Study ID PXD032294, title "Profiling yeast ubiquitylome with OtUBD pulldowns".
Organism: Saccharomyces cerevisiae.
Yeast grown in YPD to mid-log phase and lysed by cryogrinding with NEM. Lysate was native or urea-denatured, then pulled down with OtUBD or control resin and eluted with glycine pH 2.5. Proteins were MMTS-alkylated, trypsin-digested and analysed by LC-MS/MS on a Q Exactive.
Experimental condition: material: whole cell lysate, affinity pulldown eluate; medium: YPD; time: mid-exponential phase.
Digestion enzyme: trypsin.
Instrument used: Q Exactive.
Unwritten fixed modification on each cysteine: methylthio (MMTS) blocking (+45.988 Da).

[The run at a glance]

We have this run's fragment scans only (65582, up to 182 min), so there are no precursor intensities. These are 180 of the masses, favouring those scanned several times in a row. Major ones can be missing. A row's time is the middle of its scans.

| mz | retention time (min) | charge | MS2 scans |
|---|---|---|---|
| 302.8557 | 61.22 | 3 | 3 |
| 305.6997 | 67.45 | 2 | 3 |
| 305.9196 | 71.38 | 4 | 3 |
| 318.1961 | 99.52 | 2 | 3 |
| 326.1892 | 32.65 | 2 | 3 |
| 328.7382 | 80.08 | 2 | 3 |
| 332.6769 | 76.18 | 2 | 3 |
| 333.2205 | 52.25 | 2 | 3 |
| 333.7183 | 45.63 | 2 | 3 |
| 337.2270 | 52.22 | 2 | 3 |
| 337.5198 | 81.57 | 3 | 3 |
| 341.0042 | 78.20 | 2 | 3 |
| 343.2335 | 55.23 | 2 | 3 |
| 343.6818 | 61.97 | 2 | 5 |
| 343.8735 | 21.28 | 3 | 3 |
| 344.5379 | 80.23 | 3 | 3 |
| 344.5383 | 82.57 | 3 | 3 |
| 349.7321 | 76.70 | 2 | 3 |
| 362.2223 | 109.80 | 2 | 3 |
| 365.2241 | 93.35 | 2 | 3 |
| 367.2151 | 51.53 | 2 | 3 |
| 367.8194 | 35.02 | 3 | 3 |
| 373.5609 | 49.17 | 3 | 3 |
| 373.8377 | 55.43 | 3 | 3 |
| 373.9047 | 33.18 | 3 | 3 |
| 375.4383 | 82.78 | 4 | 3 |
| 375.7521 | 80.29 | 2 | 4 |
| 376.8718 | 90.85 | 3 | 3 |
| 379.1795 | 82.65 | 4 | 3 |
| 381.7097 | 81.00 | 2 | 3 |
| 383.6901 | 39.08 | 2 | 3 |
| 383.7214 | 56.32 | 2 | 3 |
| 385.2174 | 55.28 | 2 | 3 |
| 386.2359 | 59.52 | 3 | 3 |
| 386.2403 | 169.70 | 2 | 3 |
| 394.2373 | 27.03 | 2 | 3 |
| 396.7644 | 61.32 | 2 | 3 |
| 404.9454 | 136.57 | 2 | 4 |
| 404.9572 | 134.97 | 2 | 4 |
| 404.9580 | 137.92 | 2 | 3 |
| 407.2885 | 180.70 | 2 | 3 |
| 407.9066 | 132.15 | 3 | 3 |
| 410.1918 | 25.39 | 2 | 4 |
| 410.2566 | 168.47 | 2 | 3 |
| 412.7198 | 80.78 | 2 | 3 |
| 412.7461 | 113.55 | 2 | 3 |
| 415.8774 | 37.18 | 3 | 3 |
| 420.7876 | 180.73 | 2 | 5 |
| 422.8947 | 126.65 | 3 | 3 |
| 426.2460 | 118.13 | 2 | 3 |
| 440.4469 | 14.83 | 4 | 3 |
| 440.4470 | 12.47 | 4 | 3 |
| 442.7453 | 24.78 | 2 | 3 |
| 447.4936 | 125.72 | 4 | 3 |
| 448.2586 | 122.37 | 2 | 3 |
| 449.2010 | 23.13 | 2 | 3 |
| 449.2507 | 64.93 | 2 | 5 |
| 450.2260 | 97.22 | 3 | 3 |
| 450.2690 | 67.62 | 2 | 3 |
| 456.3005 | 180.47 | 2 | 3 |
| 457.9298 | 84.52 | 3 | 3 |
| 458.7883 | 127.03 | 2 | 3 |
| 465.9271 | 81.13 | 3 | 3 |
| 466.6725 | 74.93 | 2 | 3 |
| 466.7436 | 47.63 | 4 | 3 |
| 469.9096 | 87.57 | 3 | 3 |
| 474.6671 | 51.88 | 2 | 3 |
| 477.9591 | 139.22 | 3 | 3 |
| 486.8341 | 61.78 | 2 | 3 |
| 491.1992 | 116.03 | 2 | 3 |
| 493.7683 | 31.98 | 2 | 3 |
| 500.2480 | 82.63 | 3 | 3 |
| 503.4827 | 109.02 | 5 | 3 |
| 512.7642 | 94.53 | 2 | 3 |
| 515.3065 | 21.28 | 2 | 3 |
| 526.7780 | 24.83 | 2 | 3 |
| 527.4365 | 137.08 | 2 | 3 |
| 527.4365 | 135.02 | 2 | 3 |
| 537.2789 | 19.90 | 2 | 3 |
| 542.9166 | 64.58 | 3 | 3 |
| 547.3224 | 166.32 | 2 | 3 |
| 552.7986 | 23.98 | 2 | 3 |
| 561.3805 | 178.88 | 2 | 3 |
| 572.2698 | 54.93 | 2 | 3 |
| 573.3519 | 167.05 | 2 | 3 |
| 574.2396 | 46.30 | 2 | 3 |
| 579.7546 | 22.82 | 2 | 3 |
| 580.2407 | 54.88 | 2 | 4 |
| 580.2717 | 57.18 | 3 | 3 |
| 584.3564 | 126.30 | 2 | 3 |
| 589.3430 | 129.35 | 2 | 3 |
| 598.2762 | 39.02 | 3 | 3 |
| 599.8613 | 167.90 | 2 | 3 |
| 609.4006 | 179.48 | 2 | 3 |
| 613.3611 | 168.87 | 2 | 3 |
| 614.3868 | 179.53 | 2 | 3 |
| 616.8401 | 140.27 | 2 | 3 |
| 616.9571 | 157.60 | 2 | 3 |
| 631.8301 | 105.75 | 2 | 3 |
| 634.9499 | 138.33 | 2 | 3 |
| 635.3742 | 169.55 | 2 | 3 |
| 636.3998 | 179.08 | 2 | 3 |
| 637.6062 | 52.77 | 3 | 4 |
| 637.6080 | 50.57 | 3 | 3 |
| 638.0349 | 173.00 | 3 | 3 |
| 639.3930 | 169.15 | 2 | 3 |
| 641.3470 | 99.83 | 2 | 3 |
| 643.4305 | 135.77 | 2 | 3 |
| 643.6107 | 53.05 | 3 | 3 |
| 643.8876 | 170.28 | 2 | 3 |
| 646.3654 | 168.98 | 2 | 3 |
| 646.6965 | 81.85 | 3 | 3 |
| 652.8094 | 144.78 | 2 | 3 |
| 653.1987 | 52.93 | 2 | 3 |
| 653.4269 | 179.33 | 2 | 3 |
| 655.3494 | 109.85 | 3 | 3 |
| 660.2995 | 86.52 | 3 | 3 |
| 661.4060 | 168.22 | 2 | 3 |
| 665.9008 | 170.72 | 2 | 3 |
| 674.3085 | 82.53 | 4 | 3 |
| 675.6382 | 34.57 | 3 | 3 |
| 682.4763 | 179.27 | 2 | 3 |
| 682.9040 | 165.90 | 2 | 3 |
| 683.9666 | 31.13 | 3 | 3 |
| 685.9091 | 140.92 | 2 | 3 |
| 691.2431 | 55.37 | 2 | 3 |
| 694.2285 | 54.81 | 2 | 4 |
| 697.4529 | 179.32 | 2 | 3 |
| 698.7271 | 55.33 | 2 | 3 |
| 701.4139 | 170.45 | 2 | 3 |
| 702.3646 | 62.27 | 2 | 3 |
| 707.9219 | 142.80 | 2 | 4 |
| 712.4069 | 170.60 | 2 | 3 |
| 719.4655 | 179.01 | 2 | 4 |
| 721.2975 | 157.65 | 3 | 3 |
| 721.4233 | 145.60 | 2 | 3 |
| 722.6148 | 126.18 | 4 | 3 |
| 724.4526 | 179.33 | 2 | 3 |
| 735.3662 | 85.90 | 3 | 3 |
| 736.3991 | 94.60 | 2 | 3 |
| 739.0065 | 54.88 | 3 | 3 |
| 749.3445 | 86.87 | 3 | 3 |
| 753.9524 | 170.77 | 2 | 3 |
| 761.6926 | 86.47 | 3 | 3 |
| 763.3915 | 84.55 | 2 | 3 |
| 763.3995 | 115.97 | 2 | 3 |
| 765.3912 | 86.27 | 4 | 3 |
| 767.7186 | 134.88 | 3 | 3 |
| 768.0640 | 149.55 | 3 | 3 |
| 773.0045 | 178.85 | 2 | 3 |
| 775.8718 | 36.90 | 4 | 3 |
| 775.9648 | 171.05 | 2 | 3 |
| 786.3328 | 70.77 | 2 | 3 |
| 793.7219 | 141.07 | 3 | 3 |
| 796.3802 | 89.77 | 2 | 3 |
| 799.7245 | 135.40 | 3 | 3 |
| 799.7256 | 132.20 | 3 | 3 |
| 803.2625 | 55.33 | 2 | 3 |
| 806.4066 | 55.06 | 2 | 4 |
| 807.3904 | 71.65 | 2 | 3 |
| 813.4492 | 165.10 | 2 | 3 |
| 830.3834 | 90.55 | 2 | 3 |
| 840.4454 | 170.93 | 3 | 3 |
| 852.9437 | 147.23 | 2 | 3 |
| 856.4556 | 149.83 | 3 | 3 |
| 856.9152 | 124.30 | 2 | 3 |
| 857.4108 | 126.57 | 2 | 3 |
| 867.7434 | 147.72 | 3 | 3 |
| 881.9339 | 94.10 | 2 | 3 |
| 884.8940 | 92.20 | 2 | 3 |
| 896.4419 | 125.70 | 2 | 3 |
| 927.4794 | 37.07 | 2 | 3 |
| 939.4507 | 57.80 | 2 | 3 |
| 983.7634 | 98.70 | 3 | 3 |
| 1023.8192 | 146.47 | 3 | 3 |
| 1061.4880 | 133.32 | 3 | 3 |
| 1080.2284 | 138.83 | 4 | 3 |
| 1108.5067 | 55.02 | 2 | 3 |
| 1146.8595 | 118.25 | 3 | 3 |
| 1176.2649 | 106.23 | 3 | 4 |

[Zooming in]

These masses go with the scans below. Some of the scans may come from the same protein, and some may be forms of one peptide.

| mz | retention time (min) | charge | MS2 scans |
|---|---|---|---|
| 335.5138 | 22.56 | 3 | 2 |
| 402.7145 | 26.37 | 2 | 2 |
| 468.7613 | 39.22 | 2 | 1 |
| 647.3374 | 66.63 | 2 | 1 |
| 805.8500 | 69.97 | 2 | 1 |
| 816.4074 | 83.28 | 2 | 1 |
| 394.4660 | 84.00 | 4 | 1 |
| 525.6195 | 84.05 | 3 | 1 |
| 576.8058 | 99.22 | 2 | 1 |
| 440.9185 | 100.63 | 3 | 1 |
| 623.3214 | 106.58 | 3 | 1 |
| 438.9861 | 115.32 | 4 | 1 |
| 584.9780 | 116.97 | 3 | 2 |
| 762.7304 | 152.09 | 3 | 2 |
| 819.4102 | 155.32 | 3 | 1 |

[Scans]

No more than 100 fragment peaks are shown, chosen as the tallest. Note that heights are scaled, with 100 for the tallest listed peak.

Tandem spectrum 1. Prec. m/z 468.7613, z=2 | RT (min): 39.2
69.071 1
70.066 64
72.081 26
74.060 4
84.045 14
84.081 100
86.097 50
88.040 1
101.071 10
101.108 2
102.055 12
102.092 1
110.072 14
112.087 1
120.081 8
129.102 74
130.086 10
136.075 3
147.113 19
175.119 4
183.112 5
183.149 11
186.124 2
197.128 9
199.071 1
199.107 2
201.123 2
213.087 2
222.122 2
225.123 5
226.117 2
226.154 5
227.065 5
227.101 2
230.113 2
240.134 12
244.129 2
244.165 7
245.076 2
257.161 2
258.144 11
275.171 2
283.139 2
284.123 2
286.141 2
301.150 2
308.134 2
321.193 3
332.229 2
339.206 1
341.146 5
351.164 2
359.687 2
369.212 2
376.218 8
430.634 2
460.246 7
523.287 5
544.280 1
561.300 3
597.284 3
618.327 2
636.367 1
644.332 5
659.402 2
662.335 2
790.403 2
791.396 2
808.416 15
Call: KGDIFTQK
Match confidence: high
Fragment matches: 84.081 = Imm-K-NH3, 129.102 = y1-H2O, 86.097 = Imm-L/I, 147.113 = y1, 808.416 = y7, 84.045 = Imm-Q-NH3, 258.144 = y2-NH3, 130.086 = y1-NH3, 101.071 = Imm-Q, 376.218 = y3, 120.081 = Imm-F, 460.246 = prec-NH3++, 523.287 = y4, 644.332 = b6-H2O, 74.060 = Imm-T, 561.300 = b5, 301.150 = b3, 257.161 = y2-H2O, 275.171 = y2, 199.107 = b4-NH3++, 101.108 = a1, 186.124 = b2, 286.141 = internal GDI, 790.403 = b7, 283.139 = b3-H2O, 791.396 = y7-NH3, 284.123 = b3-NH3, 636.367 = y5, 544.280 = b5-NH3, 88.040 = Imm-D

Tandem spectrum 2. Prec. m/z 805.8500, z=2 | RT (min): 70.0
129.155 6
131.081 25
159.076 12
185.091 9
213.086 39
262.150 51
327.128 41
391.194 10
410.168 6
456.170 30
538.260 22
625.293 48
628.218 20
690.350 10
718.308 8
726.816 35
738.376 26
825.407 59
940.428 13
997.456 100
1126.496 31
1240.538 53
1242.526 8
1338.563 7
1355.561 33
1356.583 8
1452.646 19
Call: SAPDNEGDSLSFESR
Match confidence: high
Fragment matches: 997.456 = y9, 825.407 = y7, 1240.538 = y11, 262.150 = y2, 625.293 = y5, 327.128 = internal PDN, 213.086 = internal PD, 726.816 = y13++, 1355.561 = y12, 1126.496 = y10, 456.170 = internal PDNE, 738.376 = y6, 131.081 = a2, 538.260 = y4, 628.218 = internal PDNEGD, 940.428 = y8, 159.076 = b2, 391.194 = y3, 185.091 = internal PD-CO

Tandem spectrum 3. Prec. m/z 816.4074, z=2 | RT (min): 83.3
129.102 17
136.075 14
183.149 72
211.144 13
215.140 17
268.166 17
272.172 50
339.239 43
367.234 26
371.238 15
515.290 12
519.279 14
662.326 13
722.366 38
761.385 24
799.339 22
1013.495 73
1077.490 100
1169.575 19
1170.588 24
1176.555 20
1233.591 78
Call: TSPLGVSNDVM[+15.9949]GSVPR
Match confidence: high
Fragment matches: 1077.490 = y10, 1233.591 = y12, 1013.495 = y10-CH4SO, 183.149 = internal PL-CO, 272.172 = y2, 722.366 = y14++, 367.234 = internal PLGV, 761.385 = y7, 1176.555 = y11, 268.166 = internal PLG, 371.238 = y3, 211.144 = internal PL, 662.326 = y6, 515.290 = y5

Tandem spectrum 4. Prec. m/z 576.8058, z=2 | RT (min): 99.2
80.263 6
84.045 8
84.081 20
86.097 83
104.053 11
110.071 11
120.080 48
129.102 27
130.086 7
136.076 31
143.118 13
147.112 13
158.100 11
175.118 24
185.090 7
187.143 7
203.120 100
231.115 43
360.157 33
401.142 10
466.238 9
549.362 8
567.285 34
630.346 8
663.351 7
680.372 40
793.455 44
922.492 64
Call: MVEILTQYR
Match confidence: high
Fragment matches: 203.120 = a2, 86.097 = Imm-L/I, 922.492 = y7, 793.455 = y6, 231.115 = b2, 680.372 = y5, 567.285 = y4, 360.157 = b3, 136.076 = Imm-Y, 175.118 = y1, 104.053 = Imm-M, 466.238 = y3, 84.045 = Imm-E-H2O

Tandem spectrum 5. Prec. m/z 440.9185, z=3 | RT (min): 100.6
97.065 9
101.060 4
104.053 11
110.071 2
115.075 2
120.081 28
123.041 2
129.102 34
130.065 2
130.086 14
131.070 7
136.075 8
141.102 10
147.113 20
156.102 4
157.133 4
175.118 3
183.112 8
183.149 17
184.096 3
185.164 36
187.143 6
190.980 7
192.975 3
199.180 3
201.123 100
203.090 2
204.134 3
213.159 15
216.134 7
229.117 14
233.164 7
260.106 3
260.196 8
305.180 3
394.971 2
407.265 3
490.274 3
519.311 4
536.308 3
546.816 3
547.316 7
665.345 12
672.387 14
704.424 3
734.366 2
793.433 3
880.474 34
Call: DILVSKEEFLK
Match confidence: high
Fragment matches: 201.123 = a2, 185.164 = internal LV-CO, 880.474 = y7, 129.102 = y1-H2O, 120.081 = Imm-F, 147.113 = y1, 213.159 = internal LV, 130.086 = y1-NH3, 229.117 = b2, 665.345 = y5, 260.196 = y2, 216.134 = internal SK, 204.134 = y3++, 536.308 = y4, 546.816 = y9++, 490.274 = y8++, 407.265 = y3, 793.433 = y6

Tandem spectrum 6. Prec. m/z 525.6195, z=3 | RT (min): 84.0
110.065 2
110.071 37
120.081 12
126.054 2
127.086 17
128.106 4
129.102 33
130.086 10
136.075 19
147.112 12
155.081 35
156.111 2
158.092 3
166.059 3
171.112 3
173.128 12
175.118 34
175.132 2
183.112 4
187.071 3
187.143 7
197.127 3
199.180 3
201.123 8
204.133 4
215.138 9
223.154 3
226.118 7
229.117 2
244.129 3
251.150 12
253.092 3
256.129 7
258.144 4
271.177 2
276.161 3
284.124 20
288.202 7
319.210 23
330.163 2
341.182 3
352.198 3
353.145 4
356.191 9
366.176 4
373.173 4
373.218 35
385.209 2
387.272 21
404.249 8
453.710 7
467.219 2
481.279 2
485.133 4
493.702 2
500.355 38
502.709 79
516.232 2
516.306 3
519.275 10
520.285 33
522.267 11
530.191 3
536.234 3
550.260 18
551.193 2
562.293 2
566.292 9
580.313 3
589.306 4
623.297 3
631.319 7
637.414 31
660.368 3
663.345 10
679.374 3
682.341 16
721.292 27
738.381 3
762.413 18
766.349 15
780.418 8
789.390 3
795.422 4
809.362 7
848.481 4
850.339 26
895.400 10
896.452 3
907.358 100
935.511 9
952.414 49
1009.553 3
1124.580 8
Call: VTLHDITLYDKEK
Match confidence: high
Fragment matches: 110.071 = Imm-H, 129.102 = y1-H2O, 136.075 = Imm-Y, 762.413 = b7-H2O, 682.341 = y5, 147.112 = y1, 173.128 = a2, 519.275 = y4, 130.086 = y1-NH3, 566.292 = b5, 404.249 = y3, 201.123 = b2, 1124.580 = y9, 780.418 = b7, 631.319 = y10++, 795.422 = y6, 183.112 = b2-H2O, 258.144 = y2-H2O, 1009.553 = y8, 738.381 = y12++, 679.374 = b6

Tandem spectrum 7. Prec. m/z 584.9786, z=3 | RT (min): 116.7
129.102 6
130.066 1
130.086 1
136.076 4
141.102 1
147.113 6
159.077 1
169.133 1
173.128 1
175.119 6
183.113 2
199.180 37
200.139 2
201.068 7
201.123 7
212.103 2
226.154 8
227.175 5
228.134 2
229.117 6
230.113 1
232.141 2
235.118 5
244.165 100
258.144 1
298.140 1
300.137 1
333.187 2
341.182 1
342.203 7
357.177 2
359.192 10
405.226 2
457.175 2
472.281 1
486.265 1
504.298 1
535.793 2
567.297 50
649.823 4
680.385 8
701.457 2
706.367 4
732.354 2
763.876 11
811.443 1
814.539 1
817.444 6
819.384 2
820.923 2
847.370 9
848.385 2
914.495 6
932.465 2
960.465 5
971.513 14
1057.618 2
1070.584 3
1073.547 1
Relative to scan 4, this peptide measures about 600.32 Da heavier. The peaks in common include that scan's y1, y4 and y5. Moved by the same mass: that scan's b3 to 960.465 (b8 here).
Call: LIDDKM[+15.9949]VEILTQYR
Match confidence: high
Fragment matches: 567.297 = y4, 199.180 = a2, 763.876 = y12++, 680.385 = y5, 342.203 = b3, 175.119 = y1, 960.465 = b8, 227.175 = b2, 706.367 = y11++, 136.076 = Imm-Y, 732.354 = b6, 1073.547 = b9

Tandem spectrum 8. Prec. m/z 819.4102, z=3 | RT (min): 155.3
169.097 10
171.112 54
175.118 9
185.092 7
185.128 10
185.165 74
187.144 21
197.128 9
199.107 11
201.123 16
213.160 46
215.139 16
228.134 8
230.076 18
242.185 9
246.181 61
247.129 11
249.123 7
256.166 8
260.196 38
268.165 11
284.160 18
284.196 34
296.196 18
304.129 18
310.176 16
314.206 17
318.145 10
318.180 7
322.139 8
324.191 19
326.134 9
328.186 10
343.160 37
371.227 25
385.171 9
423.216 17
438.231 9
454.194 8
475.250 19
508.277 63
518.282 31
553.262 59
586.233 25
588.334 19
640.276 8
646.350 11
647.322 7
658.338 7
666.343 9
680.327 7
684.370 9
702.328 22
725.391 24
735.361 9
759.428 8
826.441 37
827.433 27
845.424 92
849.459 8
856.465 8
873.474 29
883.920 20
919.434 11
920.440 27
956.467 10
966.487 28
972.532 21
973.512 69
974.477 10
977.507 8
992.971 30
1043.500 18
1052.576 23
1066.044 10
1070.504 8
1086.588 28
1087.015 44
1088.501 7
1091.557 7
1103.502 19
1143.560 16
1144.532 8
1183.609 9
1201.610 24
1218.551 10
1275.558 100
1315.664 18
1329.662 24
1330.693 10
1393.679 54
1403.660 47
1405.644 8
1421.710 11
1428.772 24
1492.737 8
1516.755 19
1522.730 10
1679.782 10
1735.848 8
Call: GLLSTFASYLKGDEEPTEEEIK
Match confidence: high
Fragment matches: 1275.558 = y11, 845.424 = y7, 171.112 = b2, 1403.660 = y12, 1087.015 = y19++, 260.196 = y2, 284.196 = b3, 518.282 = y4, 992.971 = y17++, 586.233 = internal PTEEE, 371.227 = b4, 702.328 = y12++, 883.920 = y15++, 1516.755 = y13, 1103.502 = y9, 304.129 = internal ASY-H2O, 296.196 = internal LLS-H2O, 1043.500 = y18++, 423.216 = y7++, 314.206 = internal LLS, 1143.560 = y20++, 919.434 = y16++, 956.467 = y8-H2O, 1679.782 = y14, 974.477 = y8, 1218.551 = y10, 242.185 = y2-H2O, 322.139 = internal ASY, 647.322 = y5

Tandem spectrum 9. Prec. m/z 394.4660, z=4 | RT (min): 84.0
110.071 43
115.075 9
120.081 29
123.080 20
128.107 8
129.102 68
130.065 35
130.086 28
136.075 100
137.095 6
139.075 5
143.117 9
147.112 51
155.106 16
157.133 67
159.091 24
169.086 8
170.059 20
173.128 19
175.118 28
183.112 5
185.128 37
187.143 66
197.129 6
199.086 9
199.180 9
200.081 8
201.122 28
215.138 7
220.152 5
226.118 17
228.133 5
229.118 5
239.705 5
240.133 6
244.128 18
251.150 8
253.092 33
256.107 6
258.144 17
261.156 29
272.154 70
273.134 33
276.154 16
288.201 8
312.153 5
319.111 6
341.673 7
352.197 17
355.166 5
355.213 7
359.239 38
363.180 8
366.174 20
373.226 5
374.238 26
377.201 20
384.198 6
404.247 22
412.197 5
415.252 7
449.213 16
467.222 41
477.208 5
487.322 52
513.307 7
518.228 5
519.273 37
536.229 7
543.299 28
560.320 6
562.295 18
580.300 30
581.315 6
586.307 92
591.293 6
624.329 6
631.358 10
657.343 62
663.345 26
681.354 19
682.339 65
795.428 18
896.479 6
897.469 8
Same neutral mass as scan 6, at another charge and at about the same time. The peaks in common include scan 6's b2, y1, y3, y4, y5 and y6.
Call: VTLHDITLYDKEK
Match confidence: high
Fragment matches: 136.075 = Imm-Y, 586.307 = b10++, 129.102 = y1-H2O, 682.339 = y5, 147.112 = y1, 110.071 = Imm-H, 467.222 = internal TLHD, 519.273 = y4, 201.122 = b2, 130.086 = y1-NH3, 404.247 = y3, 366.174 = internal LHD, 173.128 = a2, 795.428 = y6, 352.197 = internal TLH, 258.144 = y2-H2O, 276.154 = y2, 341.673 = y5++, 536.229 = internal YDKE, 896.479 = y7, 183.112 = b2-H2O

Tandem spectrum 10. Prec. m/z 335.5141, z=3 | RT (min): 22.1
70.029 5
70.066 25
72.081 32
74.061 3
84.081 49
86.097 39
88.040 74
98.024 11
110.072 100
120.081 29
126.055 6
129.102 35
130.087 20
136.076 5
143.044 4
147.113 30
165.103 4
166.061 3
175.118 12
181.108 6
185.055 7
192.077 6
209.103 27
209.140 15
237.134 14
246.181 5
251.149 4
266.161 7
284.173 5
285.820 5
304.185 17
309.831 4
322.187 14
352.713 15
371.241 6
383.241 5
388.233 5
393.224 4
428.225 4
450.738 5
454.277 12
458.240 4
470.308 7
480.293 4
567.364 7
Call: DNAHIAHVK
Match confidence: high
Fragment matches: 110.072 = Imm-H, 88.040 = a1, 84.081 = Imm-K-NH3, 86.097 = Imm-L/I, 129.102 = y1-H2O, 72.081 = Imm-V, 147.113 = y1, 209.103 = internal AH, 130.087 = y1-NH3, 352.713 = y6++, 209.140 = internal HV-CO, 322.187 = internal AHI, 237.134 = internal HV, 454.277 = y4, 567.364 = y5, 181.108 = internal AH-CO, 246.181 = y2, 383.241 = y3, 388.233 = y7++, 251.149 = internal HI, 393.224 = internal AHIA, 74.061 = y1++

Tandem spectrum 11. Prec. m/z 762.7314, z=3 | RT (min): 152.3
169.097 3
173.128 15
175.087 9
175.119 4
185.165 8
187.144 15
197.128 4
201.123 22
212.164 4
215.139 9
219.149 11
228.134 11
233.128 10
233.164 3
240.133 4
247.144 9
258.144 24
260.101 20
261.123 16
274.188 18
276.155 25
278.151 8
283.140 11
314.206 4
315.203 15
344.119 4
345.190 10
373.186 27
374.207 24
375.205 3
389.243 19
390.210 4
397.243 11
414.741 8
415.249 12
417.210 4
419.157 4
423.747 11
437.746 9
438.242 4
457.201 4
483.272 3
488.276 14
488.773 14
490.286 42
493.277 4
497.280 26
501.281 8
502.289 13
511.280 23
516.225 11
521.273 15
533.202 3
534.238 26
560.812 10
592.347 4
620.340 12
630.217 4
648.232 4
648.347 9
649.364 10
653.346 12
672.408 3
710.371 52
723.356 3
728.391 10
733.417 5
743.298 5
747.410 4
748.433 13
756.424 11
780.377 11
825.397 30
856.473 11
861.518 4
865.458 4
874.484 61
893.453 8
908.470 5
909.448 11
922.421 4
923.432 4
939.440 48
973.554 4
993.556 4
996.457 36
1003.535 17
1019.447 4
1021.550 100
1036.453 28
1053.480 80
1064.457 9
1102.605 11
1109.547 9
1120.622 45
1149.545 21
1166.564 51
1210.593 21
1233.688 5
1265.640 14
Call: none found

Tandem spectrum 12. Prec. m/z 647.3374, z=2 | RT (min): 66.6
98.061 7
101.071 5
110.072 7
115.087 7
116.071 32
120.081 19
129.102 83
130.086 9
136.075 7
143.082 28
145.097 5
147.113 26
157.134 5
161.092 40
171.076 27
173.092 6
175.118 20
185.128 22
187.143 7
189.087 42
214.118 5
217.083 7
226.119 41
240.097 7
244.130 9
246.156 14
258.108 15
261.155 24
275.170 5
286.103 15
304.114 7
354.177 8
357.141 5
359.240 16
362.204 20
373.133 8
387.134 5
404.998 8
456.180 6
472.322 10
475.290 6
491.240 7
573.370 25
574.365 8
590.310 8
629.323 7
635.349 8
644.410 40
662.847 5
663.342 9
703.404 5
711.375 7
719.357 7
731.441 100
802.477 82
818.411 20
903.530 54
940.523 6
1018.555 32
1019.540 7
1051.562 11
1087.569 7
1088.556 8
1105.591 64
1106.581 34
Call: STSDTASATLLAR
Match confidence: high
Fragment matches: 731.441 = y7, 802.477 = y8, 1105.591 = y11, 903.530 = y9, 189.087 = b2, 161.092 = a2, 644.410 = y6, 1018.555 = y10, 171.076 = b2-H2O, 573.370 = y5, 185.128 = internal LA, 175.118 = y1, 359.240 = y3, 286.103 = internal TSD-H2O, 258.108 = b3-H2O, 246.156 = y2, 472.322 = y4, 373.133 = b4-H2O, 1088.556 = y11-NH3, 217.083 = internal DT, 304.114 = internal TSD, 1087.569 = y11-H2O, 173.092 = internal TA, 145.097 = internal TA-CO, 157.134 = internal LA-CO

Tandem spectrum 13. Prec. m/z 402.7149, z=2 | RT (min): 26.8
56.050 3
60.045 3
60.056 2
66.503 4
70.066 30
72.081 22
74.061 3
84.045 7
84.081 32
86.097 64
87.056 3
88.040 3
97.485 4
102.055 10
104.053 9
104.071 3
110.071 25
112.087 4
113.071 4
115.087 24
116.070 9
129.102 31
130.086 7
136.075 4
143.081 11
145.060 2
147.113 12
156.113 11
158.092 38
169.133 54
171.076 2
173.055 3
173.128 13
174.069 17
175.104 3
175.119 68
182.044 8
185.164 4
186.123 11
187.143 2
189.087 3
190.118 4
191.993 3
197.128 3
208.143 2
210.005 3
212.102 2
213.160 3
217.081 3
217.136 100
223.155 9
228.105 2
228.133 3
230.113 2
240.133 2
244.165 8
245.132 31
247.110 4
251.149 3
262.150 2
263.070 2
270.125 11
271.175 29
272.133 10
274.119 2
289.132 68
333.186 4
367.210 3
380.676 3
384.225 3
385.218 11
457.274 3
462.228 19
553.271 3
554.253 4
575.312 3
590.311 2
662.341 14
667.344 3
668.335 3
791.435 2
Call: AASLEASR
Match confidence: high
Fragment matches: 175.119 = y1, 86.097 = Imm-L/I, 158.092 = y1-NH3, 115.087 = a2, 462.228 = y4, 662.341 = y6, 143.081 = b2, 102.055 = Imm-E, 84.045 = Imm-E-H2O, 112.087 = Imm-R-NH3, 333.186 = y3, 60.045 = Imm-S, 575.312 = y5, 262.150 = y2, 212.102 = b3-H2O, 230.113 = b3

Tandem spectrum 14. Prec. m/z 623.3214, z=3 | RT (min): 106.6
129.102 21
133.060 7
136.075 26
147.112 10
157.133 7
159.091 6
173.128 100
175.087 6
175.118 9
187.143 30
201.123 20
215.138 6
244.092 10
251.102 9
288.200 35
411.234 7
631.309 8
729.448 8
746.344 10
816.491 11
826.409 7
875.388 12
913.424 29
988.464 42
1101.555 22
Call: SIQLTSHLLEDNNDLR
Match confidence: high
Fragment matches: 173.128 = a2, 988.464 = y8, 288.200 = y2, 187.143 = internal LT-CO, 1101.555 = y9, 201.123 = b2, 875.388 = y7, 746.344 = y6, 175.118 = y1, 631.309 = y5, 215.138 = internal LT

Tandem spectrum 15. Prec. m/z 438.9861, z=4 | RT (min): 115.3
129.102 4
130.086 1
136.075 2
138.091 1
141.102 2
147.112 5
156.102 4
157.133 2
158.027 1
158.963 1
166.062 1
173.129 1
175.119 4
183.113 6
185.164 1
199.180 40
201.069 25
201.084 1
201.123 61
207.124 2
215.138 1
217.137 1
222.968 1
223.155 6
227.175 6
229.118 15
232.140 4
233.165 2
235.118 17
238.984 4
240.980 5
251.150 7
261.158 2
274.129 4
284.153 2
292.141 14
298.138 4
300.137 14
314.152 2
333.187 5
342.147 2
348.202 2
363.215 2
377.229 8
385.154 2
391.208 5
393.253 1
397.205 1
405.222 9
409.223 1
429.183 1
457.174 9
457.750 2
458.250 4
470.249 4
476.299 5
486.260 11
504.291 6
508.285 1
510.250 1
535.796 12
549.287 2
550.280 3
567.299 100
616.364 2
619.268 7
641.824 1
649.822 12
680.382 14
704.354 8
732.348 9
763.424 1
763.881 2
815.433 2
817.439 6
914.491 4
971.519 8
Same neutral mass as scan 7, at another charge. Shared peaks include scan 7's b2, b6, y1, y4, y5 and y12++.
Call: LIDDKM[+15.9949]VEILTQYR
Match confidence: fairly high
Fragment matches: 567.299 = y4, 199.180 = a2, 680.382 = y5, 732.348 = b6, 227.175 = b2, 175.119 = y1, 549.287 = y4-H2O, 284.153 = y4++, 763.881 = y12++, 136.075 = Imm-Y

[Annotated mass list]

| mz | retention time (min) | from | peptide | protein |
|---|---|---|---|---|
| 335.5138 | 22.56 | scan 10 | DNAHIAHVK | SFB3 |
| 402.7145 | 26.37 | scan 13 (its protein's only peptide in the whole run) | AASLEASR | BUD22 (rests on one peptide) |
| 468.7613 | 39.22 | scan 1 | KGDIFTQK | GEA2 |
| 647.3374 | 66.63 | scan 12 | STSDTASATLLAR | SUR1 |
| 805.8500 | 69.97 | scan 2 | SAPDNEGDSLSFESR | IRA1 |
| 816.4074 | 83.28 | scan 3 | TSPLGVSNDVM[+15.9949]GSVPR | SUR1 |
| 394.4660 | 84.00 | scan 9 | VTLHDITLYDKEK | IRA1 |
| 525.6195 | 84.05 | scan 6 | VTLHDITLYDKEK | IRA1 |
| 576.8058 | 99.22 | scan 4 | MVEILTQYR | SFB3 |
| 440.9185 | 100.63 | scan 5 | DILVSKEEFLK | IRA1 |
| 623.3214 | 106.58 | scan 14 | SIQLTSHLLEDNNDLR | GEA2 |
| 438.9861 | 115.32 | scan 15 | LIDDKM[+15.9949]VEILTQYR | SFB3 |
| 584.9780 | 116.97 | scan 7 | LIDDKM[+15.9949]VEILTQYR | SFB3 |
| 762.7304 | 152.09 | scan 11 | unknown | - |
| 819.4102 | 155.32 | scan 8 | GLLSTFASYLKGDEEPTEEEIK | GEA2 |

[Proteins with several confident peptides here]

- Scans 1, 8 and 14: 3 peptides of ARF guanine-nucleotide exchange factor 2 (GEA2, P39993). These scans cover residues 993-1014, 1141-1148 and 1268-1283 of its 1459 residues.
- Scans 2, 5, 6 and 9: 3 peptides of Inhibitory regulator protein IRA1 (IRA1, P18963). These scans cover residues 1332-1346, 1907-1917 and 2191-2203 of its 3092 residues.
- Scans 3 and 12: 2 peptides of Mannosyl phosphorylinositol ceramide synthase SUR1 (SUR1, P33300). These scans cover residues 160-175 and 328-340 of its 382 residues.
- Scans 4, 7, 10 and 15: 3 peptides of SED5-binding protein 3 (SFB3, P38810). These scans cover residues 455-463 and 659-672 of its 929 residues.